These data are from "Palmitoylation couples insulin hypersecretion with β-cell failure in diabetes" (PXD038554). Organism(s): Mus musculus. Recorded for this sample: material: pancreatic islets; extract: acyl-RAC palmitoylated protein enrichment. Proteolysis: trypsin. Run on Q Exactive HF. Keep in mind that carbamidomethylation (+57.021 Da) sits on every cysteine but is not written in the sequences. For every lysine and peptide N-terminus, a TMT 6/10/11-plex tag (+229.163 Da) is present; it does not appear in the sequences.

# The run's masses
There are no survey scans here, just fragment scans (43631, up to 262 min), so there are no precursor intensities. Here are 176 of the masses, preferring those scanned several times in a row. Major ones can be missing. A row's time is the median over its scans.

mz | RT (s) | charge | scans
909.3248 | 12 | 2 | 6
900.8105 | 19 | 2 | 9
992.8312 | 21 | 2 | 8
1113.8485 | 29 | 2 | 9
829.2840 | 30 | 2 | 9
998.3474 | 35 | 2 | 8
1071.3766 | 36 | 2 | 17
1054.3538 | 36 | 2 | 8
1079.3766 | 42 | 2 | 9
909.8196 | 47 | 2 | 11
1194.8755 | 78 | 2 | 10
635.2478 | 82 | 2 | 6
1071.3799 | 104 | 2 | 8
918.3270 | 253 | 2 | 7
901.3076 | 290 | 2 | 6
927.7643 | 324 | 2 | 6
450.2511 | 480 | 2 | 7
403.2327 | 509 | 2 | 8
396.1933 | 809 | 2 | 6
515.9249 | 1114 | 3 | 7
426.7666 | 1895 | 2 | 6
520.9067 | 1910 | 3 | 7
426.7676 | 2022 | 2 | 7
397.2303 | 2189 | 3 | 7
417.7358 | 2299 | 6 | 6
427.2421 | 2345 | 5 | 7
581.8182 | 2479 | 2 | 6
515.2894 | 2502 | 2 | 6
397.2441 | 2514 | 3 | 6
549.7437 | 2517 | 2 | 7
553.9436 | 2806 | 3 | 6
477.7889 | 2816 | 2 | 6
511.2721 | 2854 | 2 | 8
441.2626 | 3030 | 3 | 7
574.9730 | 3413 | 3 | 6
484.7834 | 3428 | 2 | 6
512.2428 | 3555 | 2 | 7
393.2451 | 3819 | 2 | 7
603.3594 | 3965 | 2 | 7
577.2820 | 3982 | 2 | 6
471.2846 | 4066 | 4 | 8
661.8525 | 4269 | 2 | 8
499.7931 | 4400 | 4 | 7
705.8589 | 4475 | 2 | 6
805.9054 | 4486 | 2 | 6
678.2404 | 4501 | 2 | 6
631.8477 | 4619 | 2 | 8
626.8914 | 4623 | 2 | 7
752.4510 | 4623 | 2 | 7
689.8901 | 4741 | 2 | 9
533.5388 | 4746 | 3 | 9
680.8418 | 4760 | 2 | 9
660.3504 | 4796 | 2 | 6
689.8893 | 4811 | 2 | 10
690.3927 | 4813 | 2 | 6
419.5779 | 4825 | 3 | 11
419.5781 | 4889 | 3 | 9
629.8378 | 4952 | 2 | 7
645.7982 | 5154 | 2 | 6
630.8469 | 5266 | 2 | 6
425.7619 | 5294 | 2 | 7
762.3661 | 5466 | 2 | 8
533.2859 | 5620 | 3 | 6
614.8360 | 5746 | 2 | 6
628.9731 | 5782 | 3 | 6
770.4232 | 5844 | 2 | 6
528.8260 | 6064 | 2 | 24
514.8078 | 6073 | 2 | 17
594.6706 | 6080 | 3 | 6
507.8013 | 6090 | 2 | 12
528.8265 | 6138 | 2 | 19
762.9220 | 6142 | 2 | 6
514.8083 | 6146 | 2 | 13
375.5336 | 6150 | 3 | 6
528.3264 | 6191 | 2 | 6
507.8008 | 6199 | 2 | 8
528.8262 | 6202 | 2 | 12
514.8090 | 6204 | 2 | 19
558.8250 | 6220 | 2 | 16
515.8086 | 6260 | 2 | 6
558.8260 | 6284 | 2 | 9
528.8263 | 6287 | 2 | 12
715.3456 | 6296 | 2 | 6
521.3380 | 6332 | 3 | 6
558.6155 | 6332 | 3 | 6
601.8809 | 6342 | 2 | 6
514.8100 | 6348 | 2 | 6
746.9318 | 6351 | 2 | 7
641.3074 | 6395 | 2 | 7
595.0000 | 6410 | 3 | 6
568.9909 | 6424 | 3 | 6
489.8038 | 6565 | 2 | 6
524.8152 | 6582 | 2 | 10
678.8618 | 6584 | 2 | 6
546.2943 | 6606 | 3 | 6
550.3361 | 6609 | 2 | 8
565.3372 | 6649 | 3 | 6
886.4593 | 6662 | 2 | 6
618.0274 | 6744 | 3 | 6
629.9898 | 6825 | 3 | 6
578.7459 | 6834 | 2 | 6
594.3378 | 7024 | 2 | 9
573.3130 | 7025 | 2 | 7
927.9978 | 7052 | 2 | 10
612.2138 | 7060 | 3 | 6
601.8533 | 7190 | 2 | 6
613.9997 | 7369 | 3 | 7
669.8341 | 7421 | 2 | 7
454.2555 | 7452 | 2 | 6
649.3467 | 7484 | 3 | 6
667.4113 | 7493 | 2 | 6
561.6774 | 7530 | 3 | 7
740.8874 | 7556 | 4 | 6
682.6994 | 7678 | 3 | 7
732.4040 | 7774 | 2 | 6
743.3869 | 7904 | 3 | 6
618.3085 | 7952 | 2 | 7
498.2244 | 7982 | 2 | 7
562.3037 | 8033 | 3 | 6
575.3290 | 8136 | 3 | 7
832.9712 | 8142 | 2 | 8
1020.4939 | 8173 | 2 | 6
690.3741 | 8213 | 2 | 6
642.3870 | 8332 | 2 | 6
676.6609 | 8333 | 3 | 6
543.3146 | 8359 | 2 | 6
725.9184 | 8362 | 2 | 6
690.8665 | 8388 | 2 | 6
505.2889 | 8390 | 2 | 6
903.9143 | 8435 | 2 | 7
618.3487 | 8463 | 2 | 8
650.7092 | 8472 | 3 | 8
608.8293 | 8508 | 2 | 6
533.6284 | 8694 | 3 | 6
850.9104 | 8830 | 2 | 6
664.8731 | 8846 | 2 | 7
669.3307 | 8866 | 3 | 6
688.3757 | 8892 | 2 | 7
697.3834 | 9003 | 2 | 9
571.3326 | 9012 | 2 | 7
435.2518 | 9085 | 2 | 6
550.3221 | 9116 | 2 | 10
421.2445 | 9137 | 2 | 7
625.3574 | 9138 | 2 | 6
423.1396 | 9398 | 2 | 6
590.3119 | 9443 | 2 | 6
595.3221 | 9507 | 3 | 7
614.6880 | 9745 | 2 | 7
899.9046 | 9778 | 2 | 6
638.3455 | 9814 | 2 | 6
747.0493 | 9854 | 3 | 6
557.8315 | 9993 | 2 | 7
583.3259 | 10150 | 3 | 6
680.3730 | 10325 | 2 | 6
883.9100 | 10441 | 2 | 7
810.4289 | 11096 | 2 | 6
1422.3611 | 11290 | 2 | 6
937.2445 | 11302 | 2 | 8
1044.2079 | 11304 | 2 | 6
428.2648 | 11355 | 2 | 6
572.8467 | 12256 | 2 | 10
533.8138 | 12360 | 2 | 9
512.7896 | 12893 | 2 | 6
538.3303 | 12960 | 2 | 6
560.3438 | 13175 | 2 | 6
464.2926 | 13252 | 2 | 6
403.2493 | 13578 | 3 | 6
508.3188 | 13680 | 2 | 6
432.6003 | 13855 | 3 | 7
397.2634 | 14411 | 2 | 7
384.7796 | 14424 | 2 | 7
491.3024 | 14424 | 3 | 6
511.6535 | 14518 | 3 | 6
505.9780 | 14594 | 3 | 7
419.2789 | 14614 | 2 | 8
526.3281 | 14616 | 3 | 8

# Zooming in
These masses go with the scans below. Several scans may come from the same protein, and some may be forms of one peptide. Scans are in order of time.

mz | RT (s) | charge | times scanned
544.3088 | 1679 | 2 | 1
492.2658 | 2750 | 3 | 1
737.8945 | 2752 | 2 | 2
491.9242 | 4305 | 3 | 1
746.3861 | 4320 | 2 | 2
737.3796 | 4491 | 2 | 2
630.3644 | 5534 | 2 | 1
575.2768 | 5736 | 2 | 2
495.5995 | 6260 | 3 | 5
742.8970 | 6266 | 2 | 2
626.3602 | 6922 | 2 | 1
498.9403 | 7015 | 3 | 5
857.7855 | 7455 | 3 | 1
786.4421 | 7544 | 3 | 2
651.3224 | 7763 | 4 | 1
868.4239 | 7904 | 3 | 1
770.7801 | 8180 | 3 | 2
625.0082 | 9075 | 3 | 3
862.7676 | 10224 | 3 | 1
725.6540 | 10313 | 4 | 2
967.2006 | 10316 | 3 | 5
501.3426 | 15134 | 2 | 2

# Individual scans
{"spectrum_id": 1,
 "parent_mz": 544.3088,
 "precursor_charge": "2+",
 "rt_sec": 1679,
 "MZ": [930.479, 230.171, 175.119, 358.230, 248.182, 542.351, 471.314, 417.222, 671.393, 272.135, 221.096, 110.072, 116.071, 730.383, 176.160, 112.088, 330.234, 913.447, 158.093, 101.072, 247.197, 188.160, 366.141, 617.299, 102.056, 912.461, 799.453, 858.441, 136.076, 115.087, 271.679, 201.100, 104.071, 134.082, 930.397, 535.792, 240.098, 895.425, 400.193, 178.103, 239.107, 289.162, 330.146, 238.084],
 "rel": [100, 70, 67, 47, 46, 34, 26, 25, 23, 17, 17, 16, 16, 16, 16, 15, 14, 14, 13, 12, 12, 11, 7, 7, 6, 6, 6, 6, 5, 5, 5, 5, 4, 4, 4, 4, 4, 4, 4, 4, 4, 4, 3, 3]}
Candidate peptides:
#1 QLAEQNR (0.99)
Matched peaks:
101.072: imm Q
102.056: imm E
112.088: imm R-NH3
158.093: y1-NH3
175.119: y1
230.171: tag ion
272.135: y2-NH3
289.162: y2
330.234: a1
358.230: b1
400.193: y3-NH3
417.222: y3
471.314: b2
535.792: p-NH3++
542.351: b3
617.299: y5
671.393: b4
730.383: y6
799.453: b5

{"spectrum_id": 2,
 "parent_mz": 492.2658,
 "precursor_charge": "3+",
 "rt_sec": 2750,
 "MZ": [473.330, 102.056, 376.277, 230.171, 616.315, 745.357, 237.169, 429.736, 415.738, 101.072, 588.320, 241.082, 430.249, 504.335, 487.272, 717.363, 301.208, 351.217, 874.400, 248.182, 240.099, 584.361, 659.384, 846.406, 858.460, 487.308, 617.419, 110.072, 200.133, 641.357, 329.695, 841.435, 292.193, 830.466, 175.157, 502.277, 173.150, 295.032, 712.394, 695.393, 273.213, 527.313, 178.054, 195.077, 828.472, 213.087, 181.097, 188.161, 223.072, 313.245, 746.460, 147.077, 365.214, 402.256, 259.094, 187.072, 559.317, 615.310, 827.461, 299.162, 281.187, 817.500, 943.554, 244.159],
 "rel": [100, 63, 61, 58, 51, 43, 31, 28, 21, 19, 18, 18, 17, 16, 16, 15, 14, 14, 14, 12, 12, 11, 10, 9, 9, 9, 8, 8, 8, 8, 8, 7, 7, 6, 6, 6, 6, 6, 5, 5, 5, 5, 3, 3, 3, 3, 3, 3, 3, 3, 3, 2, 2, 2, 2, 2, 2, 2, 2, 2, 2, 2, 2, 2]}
Candidate peptides:
#1 AEGEEEQPK (0.99)
Matched peaks:
101.072: imm Q
102.056: imm E
187.072: internal EG
230.171: tag ion
237.169: y2++
241.082: internal EE-H2O
259.094: internal EE
273.213: a1
301.208: b1
376.277: y1
402.256: a2
430.249: b2
473.330: y2
487.272: b3
584.361: y3-NH3
588.320: a4
616.315: b4
717.363: a5
745.357: b5
846.406: a6
874.400: b6

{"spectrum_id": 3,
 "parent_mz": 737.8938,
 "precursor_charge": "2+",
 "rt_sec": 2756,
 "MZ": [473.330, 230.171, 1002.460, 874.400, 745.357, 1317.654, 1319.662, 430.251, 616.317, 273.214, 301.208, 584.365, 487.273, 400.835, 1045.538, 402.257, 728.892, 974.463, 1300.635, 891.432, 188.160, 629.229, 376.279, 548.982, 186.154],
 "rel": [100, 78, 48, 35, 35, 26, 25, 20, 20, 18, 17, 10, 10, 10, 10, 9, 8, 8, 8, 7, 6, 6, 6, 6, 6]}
Same neutral mass as scan 2, at another charge and at about the same time. Recurring here: scan 2's b1, b2, b3, b4, b5, b6, y1 and y2.
Candidate peptides:
#1 AEGEEEQPK (0.99)
Matched peaks:
230.171: tag ion
273.214: a1
301.208: b1
376.279: y1
402.257: a2
430.251: b2
473.330: y2
487.273: b3
584.365: y3-NH3
616.317: b4
728.892: p-H2O++
745.357: b5
874.400: b6
974.463: a7
1002.460: b7
1045.538: y7

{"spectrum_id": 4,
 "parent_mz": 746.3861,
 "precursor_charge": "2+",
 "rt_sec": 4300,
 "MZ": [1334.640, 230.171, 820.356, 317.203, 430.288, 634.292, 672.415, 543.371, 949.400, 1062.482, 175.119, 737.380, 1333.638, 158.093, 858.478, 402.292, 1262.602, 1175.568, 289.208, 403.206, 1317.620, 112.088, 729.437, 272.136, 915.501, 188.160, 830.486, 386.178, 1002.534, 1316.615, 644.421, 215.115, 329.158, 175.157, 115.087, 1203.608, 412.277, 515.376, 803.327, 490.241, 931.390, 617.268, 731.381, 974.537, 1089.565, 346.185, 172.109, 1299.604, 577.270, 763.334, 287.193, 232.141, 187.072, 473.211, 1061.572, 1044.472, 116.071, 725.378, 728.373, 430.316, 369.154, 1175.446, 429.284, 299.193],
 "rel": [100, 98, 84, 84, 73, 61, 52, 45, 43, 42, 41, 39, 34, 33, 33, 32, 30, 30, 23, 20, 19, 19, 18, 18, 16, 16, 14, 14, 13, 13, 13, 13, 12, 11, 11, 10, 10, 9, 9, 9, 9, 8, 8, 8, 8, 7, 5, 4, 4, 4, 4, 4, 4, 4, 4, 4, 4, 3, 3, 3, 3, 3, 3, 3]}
Candidate peptides:
#1 SLLEGEGSSGGGGR (0.99)
Matched peaks:
112.088: imm R-NH3
158.093: y1-NH3
175.119: y1
187.072: internal EG
215.115: y2-NH3
230.171: tag ion
232.141: y2
272.136: y3-NH3
289.208: a1
317.203: b1
329.158: y4-NH3
346.185: y4
386.178: y5-NH3
402.292: a2
403.206: y5
412.277: b2-H2O
430.288: b2
473.211: y6-NH3
490.241: y6
515.376: a3
543.371: b3
577.270: y7
617.268: y8-NH3
634.292: y8
644.421: a4
672.415: b4
729.437: b5
737.380: p-H2O++
763.334: y9
803.327: y10-NH3
820.356: y10
830.486: a6
858.478: b6
915.501: b7
931.390: y11-H2O
949.400: y11
974.537: a8
1002.534: b8
1044.472: y12-H2O
1061.572: a9
1062.482: y12
1089.565: b9
1175.568: y13
1203.608: b11

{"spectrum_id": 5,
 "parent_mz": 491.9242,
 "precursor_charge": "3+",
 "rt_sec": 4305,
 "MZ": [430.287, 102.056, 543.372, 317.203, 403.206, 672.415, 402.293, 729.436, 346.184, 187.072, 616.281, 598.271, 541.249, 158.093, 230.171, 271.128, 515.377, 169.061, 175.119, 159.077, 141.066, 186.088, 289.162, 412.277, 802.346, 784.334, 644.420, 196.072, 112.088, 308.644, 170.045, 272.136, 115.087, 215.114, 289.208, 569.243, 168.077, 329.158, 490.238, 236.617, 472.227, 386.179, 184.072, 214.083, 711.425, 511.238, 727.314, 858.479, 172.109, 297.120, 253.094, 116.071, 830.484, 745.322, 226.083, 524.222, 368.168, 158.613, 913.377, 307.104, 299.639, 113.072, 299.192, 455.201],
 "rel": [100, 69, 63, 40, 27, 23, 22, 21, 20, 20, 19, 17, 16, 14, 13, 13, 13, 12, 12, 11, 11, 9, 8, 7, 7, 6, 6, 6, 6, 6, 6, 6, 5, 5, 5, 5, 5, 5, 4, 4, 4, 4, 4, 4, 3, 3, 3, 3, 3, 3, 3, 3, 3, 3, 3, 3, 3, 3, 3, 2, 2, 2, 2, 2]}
Against scan 4, this peptide measures about 18.01 Da lighter. The peaks in common include scan 4's b2, b3, b4, b5, b6, y1, y4 and y5. Moved by the same mass: scan 4's y6 to 472.227, y8 to 616.281, y9 to 745.322, y10 to 802.346.
Candidate peptides:
#1 SLLEGEGSS[Dehydrated]GGGGR (0.65)
#2 SLLEGEGS[Dehydrated]SGGGGR (0.25)
Matched peaks for the leading candidate:
102.056: imm E
112.088: imm R-NH3
158.093: y1-NH3
159.077: internal EG-CO
169.061: internal EG-H2O
175.119: y1
184.072: internal S[Dehydrated]GG
187.072: internal EG
196.072: internal GSS[Dehydrated]-H2O
214.083: internal GSS[Dehydrated]
215.114: y2-NH3
230.171: tag ion
236.617: y6++
271.128: y7-H2O++
272.136: y3-NH3
289.162: y3
289.208: a1
299.639: y8-H2O++
308.644: y8++
317.203: b1
329.158: y4-NH3
346.184: y4
386.179: y5-NH3
402.293: a2
403.206: y5
412.277: b2-H2O
430.287: b2
455.201: y6-NH3
472.227: y6
515.377: a3
541.249: y7-H2O
543.372: b3
598.271: y8-H2O
616.281: y8
644.420: a4
672.415: b4
711.425: b5-H2O
727.314: y9-H2O
729.436: b5
745.322: y9
784.334: y10-H2O
802.346: y10
830.484: a6
858.479: b6
913.377: y11-H2O

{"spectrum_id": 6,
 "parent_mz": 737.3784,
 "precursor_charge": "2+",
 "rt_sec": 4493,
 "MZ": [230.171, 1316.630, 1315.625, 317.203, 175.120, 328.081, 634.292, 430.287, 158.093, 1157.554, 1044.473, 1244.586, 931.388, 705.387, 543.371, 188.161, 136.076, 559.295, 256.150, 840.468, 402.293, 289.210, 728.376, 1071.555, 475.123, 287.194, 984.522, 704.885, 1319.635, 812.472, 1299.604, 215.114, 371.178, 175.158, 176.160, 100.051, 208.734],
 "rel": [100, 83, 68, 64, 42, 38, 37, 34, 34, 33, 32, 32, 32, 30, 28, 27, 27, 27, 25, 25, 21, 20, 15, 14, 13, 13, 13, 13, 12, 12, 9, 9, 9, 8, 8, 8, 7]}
Candidate peptides:
#1 SLLE[Dehydrated]GEGSSGGGGR (0.45)
#2 SLLEGE[Dehydrated]GSSGGGGR (0.45)
Matched peaks for the leading candidate:
158.093: y1-NH3
175.120: y1
215.114: y2-NH3
230.171: tag ion
289.210: a1
317.203: b1
402.293: a2
430.287: b2
543.371: b3
634.292: y8
728.376: p-H2O++
812.472: a6
840.468: b6
931.388: y11
984.522: b8
1044.473: y12
1071.555: b9
1157.554: y13

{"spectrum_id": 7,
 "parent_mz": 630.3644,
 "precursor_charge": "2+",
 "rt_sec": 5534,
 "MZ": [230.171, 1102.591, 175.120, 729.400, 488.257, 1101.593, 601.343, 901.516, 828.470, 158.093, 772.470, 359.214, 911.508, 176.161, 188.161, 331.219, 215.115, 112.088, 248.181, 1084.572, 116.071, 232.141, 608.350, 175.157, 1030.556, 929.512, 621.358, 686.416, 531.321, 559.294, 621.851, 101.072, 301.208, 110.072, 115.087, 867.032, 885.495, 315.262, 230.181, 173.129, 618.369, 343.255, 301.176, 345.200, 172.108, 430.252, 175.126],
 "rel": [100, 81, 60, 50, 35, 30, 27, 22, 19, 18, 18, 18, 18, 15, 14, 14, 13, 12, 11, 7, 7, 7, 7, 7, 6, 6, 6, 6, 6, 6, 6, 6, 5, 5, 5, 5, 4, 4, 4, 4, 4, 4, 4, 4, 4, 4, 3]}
Candidate peptides:
#1 EELQVTVGR (0.99)
Matched peaks:
101.072: imm Q
112.088: imm R-NH3
158.093: y1-NH3
175.120: y1
215.115: y2-NH3
230.171: tag ion
232.141: y2
331.219: a1
359.214: b1
488.257: b2
531.321: y5
601.343: b3
621.358: p-H2O++
621.851: p-NH3++
729.400: b4
772.470: y7
828.470: b5
901.516: y8
911.508: b6-H2O
929.512: b6

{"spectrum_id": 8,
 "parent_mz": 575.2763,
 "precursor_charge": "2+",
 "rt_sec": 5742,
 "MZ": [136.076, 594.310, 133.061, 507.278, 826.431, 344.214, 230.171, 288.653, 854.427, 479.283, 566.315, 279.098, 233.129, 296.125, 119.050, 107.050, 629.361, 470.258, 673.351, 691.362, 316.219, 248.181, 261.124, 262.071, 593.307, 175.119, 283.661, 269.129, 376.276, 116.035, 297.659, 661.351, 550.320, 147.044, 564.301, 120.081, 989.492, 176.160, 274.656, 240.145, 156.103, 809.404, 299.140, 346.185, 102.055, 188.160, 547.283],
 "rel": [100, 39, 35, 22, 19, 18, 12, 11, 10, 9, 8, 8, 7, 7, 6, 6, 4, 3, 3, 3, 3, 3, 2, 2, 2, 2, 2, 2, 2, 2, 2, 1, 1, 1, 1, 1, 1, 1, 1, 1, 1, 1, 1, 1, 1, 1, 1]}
Candidate peptides:
#1 NYSPYYN (0.99)
Matched peaks:
116.035: y1-NH3
133.061: y1
136.076: imm Y
230.171: tag ion
233.129: internal PY-CO
261.124: internal PY
279.098: y2-NH3
296.125: y2
316.219: a1
344.214: b1
479.283: a2
507.278: b2
566.315: a3
594.310: b3
673.351: b4-H2O
691.362: b4
826.431: a5
854.427: b5

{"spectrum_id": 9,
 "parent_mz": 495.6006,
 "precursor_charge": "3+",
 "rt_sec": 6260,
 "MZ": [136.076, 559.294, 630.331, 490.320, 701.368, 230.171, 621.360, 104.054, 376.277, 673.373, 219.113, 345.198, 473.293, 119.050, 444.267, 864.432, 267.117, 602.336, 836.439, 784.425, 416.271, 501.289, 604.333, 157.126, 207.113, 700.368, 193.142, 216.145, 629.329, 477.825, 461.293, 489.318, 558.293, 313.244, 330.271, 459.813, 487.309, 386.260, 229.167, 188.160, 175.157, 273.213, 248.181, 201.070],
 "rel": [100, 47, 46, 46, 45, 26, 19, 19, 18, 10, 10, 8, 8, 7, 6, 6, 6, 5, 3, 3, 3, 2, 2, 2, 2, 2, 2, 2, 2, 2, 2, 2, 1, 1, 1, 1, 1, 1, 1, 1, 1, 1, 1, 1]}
Candidate peptides:
#1 DVDAAYMNK (0.99)
Matched peaks:
104.054: imm M
136.076: imm Y
230.171: tag ion
345.198: b1
376.277: y1
416.271: a2
444.267: b2
473.293: y2-NH3
490.320: y2
559.294: b3
602.336: a4
604.333: y3-NH3
621.360: y3
630.331: b4
673.373: a5
701.368: b5
784.425: y4
836.439: a6
864.432: b6

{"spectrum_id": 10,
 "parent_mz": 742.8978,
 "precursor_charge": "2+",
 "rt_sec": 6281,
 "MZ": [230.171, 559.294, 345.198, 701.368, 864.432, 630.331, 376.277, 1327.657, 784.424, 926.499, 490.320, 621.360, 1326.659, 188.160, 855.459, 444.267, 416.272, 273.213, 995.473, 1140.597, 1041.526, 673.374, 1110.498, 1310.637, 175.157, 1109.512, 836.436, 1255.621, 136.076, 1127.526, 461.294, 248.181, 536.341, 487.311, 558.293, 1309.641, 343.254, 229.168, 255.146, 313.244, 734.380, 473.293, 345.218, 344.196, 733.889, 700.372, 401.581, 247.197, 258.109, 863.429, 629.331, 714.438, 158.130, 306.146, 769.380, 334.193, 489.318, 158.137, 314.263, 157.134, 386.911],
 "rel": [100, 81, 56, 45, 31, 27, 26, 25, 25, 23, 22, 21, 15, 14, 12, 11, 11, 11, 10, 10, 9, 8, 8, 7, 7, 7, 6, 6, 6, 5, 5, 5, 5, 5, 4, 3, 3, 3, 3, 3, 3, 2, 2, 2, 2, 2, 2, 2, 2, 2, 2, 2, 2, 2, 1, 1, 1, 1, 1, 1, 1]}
Same neutral mass as scan 9, in a different charge state and at about the same time. Recurring here: that scan's b3, b4, b5, b6, y1, y2, y3 and y4.
Candidate peptides:
#1 DVDAAYMNK (0.99)
Matched peaks:
136.076: imm Y
230.171: tag ion
258.109: internal DAA
306.146: internal AAY
345.198: b1
376.277: y1
416.272: a2
444.267: b2
473.293: y2-NH3
490.320: y2
559.294: b3
621.360: y3
630.331: b4
673.374: a5
701.368: b5
733.889: p-H2O++
734.380: p-NH3++
784.424: y4
836.436: a6
855.459: y5
864.432: b6
926.499: y6
995.473: b7
1041.526: y7
1109.512: b8
1140.597: y8

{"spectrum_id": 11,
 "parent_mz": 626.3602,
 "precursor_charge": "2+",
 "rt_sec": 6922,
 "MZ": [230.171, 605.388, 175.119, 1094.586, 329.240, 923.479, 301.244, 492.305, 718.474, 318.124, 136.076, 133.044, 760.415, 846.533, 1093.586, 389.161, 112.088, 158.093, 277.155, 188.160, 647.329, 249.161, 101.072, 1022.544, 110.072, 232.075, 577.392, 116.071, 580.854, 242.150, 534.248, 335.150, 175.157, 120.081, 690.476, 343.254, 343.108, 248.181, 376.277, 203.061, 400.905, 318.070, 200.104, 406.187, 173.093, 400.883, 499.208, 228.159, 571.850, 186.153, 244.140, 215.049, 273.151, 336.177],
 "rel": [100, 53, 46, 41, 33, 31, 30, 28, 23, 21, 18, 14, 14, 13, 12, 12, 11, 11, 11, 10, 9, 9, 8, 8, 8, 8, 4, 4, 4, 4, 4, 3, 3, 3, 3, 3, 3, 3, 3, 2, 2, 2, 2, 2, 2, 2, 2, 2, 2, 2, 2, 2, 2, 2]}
Candidate peptides:
#1 VYIIQACR (0.99)
Matched peaks:
101.072: imm Q
112.088: imm R-NH3
133.044: imm C(cam)
136.076: imm Y
158.093: y1-NH3
175.119: y1
200.104: internal QA
230.171: tag ion
232.075: internal AC
242.150: internal IQ
249.161: internal YI-CO
277.155: internal YI
301.244: a1
318.124: y2-NH3
329.240: b1
335.150: y2
389.161: y3-NH3
406.187: y3
492.305: b2
534.248: y4
577.392: a3
605.388: b3
647.329: y5
690.476: a4
718.474: b4
760.415: y6
846.533: b5
923.479: y7

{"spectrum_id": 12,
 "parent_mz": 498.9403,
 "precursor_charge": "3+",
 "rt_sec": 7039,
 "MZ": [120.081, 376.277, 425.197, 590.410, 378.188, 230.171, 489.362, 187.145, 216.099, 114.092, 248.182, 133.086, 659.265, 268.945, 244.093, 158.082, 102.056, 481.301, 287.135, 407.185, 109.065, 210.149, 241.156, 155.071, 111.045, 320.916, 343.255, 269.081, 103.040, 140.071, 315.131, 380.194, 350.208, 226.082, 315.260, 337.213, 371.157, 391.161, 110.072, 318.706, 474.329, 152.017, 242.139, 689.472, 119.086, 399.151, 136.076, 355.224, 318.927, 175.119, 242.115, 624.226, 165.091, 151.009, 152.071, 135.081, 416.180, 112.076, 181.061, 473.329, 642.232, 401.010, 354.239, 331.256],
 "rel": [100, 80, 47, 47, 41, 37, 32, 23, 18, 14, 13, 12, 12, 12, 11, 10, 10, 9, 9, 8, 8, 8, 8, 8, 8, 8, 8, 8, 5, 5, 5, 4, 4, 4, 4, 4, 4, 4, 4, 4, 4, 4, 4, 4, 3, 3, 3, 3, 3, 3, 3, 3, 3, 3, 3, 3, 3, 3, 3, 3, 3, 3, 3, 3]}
Candidate peptides: unidentified

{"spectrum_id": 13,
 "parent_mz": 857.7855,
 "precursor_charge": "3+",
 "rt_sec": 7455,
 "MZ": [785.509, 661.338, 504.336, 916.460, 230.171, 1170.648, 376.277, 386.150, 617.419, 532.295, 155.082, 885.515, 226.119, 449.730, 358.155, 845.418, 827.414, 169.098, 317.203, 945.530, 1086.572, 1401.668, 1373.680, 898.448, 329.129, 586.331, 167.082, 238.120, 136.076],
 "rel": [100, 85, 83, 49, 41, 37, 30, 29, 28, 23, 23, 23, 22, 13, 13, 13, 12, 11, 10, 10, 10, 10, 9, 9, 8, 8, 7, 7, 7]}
Candidate peptides:
#1 SSGAEPSALGGGGGSPGACPALGAK (0.99)
Matched peaks:
155.082: internal PG
169.098: internal PA
226.119: internal PGA
230.171: tag ion
317.203: b1
329.129: internal ACP
376.277: y1
386.150: internal PGAC
504.336: y3
532.295: b4
617.419: y4
661.338: b5
785.509: y6
827.414: b7-H2O
845.418: b7
898.448: b8-H2O
916.460: b8
1086.572: b10
1170.648: y10

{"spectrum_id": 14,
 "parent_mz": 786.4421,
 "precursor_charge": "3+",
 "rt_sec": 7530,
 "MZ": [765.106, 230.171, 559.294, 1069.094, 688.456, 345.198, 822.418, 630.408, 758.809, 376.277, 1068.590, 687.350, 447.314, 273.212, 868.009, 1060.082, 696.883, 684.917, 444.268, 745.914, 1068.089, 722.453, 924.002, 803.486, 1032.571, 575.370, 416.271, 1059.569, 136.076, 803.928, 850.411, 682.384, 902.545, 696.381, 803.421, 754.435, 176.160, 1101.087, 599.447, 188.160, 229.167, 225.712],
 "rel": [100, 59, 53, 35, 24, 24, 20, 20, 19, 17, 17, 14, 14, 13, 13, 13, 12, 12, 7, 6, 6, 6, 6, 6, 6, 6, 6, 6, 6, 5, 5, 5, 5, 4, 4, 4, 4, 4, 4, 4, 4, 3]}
Candidate peptides:
#1 DVDGAYM[Oxidation]TKVDLQAK (0.99)
Matched peaks:
136.076: imm Y
230.171: tag ion
345.198: b1
376.277: y1
416.271: a2
444.268: b2
447.314: y2
559.294: b3
575.370: y3
630.408: y7++
687.350: b5
688.456: y4
722.453: y9-CH4SO++
754.435: y9++
765.106: p-CH4SO+++
803.486: y5
822.418: a6
850.411: b6
902.545: y6

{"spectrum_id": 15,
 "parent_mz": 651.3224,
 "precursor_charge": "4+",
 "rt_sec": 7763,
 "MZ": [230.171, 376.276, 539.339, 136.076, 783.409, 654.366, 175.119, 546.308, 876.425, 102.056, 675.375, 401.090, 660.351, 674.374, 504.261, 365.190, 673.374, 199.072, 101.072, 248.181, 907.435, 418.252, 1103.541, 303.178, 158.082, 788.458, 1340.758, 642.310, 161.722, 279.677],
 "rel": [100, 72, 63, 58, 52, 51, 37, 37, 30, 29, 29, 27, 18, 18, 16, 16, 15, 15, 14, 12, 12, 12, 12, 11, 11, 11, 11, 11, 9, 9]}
Candidate peptides:
#1 TSQNSELNNM[Oxidation]QDLVEDYK (0.99)
Matched peaks:
101.072: imm Q
102.056: imm E
136.076: imm Y
230.171: tag ion
376.276: y1
418.252: b2
539.339: y2
546.308: b3
654.366: y3
660.351: b4
783.409: y4
876.425: b6

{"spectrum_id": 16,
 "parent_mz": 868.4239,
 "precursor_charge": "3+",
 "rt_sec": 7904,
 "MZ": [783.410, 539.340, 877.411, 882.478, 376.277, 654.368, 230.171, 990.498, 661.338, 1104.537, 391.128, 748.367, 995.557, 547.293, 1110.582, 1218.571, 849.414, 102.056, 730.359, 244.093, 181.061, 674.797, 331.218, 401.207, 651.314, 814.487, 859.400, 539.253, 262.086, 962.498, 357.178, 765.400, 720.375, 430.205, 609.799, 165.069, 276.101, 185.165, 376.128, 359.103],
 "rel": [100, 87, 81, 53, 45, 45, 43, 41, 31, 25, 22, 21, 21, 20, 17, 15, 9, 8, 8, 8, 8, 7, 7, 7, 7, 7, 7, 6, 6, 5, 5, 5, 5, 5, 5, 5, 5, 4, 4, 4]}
Against scan 15, this peptide measures about 0.99 Da heavier. Shared peaks include scan 15's y1, y2, y3 and y4. Shifted by that mass: that scan's b3 to 547.293, b4 to 661.338, b6 to 877.411.
Candidate peptides:
#1 TSQ[Deamidated]NSELNNM[Oxidation]QDLVEDYK (0.95)
Matched peaks:
102.056: imm E
230.171: tag ion
244.093: internal Q[Deamidated]N
262.086: internal NM[Oxidation]
276.101: internal M[Oxidation]Q
331.218: b1
357.178: internal ELN
376.128: internal NNM[Oxidation]
376.277: y1
391.128: internal M[Oxidation]QD
539.340: y2
547.293: b3
654.368: y3
661.338: b4
720.375: a5
730.359: b5-H2O
748.367: b5
765.400: y4-H2O
783.410: y4
849.414: a6
859.400: b6-H2O
877.411: b6
882.478: y5
962.498: a7
990.498: b7
995.557: y6
1104.537: b8
1110.582: y7
1218.571: b9

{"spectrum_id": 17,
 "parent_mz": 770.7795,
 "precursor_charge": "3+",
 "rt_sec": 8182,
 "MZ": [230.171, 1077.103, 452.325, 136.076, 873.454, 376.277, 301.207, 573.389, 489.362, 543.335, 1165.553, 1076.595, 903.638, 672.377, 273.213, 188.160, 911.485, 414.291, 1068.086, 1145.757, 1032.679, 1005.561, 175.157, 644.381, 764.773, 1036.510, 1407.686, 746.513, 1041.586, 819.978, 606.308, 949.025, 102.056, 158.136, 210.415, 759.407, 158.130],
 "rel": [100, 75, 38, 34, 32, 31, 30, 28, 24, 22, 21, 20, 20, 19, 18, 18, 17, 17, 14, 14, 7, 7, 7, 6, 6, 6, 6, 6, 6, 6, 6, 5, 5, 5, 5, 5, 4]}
Candidate peptides:
#1 ALEESNYELEGKIK (0.99)
Matched peaks:
102.056: imm E
136.076: imm Y
230.171: tag ion
273.213: a1
301.207: b1
376.277: y1
414.291: b2
452.325: y4++
489.362: y2
543.335: b3
573.389: y6++
644.381: a4
672.377: b4
759.407: b5
764.773: p-H2O+++
819.978: y10++
873.454: b6
903.638: y4
911.485: b12++
949.025: y12++
1005.561: y13++
1032.679: y5
1036.510: b7
1145.757: y6
1165.553: b8
1407.686: b10

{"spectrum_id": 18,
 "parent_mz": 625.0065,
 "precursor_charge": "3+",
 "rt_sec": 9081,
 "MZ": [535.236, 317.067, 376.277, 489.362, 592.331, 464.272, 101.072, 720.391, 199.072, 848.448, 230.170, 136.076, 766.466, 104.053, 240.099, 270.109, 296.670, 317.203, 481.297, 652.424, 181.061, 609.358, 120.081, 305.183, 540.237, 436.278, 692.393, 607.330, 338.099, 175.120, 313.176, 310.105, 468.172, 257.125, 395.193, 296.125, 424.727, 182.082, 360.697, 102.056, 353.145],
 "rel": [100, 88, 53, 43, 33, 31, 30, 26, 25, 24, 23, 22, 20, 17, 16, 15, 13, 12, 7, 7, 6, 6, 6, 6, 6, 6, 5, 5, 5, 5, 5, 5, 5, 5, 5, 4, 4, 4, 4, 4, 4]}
Candidate peptides:
#1 SFQQQMQNYLK (0.99)
Matched peaks:
101.072: imm Q
104.053: imm M
120.081: imm F
136.076: imm Y
230.170: tag ion
257.125: internal QQ
317.203: b1
376.277: y1
436.278: a2
464.272: b2
489.362: y2
592.331: b3
652.424: y3
692.393: a4
720.391: b4
766.466: y4
848.448: b5

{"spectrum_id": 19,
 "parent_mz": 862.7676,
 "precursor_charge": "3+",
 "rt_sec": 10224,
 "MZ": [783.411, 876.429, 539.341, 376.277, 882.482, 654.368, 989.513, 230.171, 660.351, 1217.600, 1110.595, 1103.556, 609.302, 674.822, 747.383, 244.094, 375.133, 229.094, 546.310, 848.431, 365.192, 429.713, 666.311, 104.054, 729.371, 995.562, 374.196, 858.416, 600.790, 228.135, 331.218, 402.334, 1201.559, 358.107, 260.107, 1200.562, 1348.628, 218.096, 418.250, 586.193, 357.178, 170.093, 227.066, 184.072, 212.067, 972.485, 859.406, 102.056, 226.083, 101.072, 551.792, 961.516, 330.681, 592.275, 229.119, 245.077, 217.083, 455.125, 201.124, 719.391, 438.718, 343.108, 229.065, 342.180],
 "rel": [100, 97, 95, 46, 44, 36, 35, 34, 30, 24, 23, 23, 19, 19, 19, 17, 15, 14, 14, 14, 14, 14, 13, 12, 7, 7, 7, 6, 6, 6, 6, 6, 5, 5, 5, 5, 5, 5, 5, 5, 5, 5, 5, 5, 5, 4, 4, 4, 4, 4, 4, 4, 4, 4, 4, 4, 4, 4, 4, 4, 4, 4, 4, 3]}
Relative to scan 15, this peptide measures about 15.98 Da lighter. The peaks in common include that scan's b2, b3, b4, b6, y1, y2, y3 and y4.
Candidate peptides:
#1 TSQNSELNNMQDLVEDYK (0.99)
Matched peaks:
101.072: imm Q
102.056: imm E
104.054: imm M
201.124: internal DL-CO
217.083: internal SE
227.066: internal ED-H2O
228.135: internal LN
229.094: internal NN
229.119: internal DL
230.171: tag ion
244.094: internal QD
245.077: internal ED
260.107: internal MQ
331.218: b1
342.180: internal LNN
357.178: internal ELN
375.133: internal MQD
376.277: y1
418.250: b2
539.341: y2
546.310: b3
654.368: y3
660.351: b4
719.391: a5
729.371: b5-H2O
747.383: b5
783.411: y4
848.431: a6
858.416: b6-H2O
859.406: b6-NH3
876.429: b6
882.482: y5
961.516: a7
972.485: b7-NH3
989.513: b7
995.562: y6
1103.556: b8
1110.595: y7
1200.562: b9-NH3
1201.559: b9-NH3 isotope
1217.600: b9
1348.628: b10

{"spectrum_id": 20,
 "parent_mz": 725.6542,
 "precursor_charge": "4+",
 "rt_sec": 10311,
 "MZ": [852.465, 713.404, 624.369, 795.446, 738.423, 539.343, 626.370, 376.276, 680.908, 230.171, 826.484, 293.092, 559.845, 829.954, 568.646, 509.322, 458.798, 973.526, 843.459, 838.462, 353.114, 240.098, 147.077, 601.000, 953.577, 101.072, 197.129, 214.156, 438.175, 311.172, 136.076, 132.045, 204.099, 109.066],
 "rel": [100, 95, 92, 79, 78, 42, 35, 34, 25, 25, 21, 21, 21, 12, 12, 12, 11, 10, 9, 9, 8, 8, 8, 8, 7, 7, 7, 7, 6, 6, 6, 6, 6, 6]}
Candidate peptides:
#1 SKELTTEIDNNIEQISSYK (0.99)
Matched peaks:
101.072: imm Q
136.076: imm Y
230.171: tag ion
376.276: y1
458.798: b4++
509.322: b5++
539.343: y2
559.845: b6++
624.369: b7++
626.370: y3
680.908: b8++
713.404: y4
738.423: b9++
795.446: b10++
826.484: y5
843.459: b11-H2O++
852.465: b11++
973.526: b13++

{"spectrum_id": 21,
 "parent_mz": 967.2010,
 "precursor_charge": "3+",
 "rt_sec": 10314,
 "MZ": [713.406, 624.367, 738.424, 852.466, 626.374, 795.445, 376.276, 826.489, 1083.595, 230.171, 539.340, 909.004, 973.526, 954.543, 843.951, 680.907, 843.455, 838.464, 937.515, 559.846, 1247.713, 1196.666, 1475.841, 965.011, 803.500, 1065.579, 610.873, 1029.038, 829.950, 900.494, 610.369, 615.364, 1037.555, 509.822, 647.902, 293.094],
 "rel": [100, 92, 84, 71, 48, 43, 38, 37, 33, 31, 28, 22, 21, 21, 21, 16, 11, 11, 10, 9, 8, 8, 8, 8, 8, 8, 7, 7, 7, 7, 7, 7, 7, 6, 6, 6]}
The same neutral mass as scan 20, in a different charge state and at about the same time. Shared peaks include that scan's b10++, b11++, b13++, y1, y2, y3, y4 and y5.
Candidate peptides:
#1 SKELTTEIDNNIEQISSYK (0.99)
Matched peaks:
230.171: tag ion
376.276: y1
539.340: y2
559.846: b6++
615.364: b7-H2O++
624.367: b7++
626.374: y3
680.907: b8++
713.406: y4
738.424: b9++
795.445: b10++
803.500: b3
826.489: y5
843.455: b11-H2O++
843.951: b11-NH3++
852.466: b11++
900.494: b12-NH3++
909.004: b12++
937.515: y6-NH3
954.543: y6
965.011: b13-NH3++
973.526: b13++
1029.038: b14-NH3++
1037.555: b14++
1065.579: y7-H2O
1083.595: y7
1196.666: y8
1247.713: b7
1475.841: b9

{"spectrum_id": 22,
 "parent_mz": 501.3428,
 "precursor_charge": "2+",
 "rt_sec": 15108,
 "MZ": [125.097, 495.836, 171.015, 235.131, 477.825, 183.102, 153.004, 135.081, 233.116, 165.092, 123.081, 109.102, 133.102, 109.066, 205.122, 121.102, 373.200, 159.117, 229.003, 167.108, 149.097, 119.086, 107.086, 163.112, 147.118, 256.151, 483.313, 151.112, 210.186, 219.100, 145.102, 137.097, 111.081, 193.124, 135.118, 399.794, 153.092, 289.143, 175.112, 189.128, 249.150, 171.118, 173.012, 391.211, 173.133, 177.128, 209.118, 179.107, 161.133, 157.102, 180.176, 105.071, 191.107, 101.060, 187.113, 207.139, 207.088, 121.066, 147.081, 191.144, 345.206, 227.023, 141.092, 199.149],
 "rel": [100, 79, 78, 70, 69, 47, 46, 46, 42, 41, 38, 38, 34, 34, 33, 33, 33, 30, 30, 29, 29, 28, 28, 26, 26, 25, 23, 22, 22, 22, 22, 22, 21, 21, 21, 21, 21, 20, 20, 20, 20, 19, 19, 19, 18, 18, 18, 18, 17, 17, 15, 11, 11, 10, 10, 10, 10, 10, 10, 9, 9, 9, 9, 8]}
Candidate peptides: not identified

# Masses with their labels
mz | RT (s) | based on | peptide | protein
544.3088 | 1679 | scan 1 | QLAEQNR | -
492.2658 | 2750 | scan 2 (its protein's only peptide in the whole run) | AEGEEEQPK | Rp2 (rests on one peptide)
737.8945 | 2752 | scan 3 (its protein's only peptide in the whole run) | AEGEEEQPK | Rp2 (rests on one peptide)
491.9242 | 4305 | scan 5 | SLLEGEGSS[Dehydrated]GGGGR (site uncertain) | -
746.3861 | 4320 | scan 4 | SLLEGEGSSGGGGR | -
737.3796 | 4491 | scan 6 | SLLE[Dehydrated]GEGSSGGGGR (site uncertain) | -
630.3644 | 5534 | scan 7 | EELQVTVGR | -
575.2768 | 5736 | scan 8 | NYSPYYN | -
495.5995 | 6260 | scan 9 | DVDAAYMNK | -
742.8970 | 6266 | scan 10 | DVDAAYMNK | -
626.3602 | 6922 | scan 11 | VYIIQACR | -
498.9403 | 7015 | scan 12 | unknown | -
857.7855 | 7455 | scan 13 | SSGAEPSALGGGGGSPGACPALGAK | Rtn3
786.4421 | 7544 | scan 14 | DVDGAYM[Oxidation]TKVDLQAK | -
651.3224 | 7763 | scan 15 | TSQNSELNNM[Oxidation]QDLVEDYK | -
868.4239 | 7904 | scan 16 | TSQ[Deamidated]NSELNNM[Oxidation]QDLVEDYK | -
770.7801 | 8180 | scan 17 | ALEESNYELEGKIK | -
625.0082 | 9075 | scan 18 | SFQQQMQNYLK | Cd63
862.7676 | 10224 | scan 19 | TSQNSELNNMQDLVEDYK | -
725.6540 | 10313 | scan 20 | SKELTTEIDNNIEQISSYK | -
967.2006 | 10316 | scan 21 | SKELTTEIDNNIEQISSYK | -
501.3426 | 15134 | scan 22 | unknown | -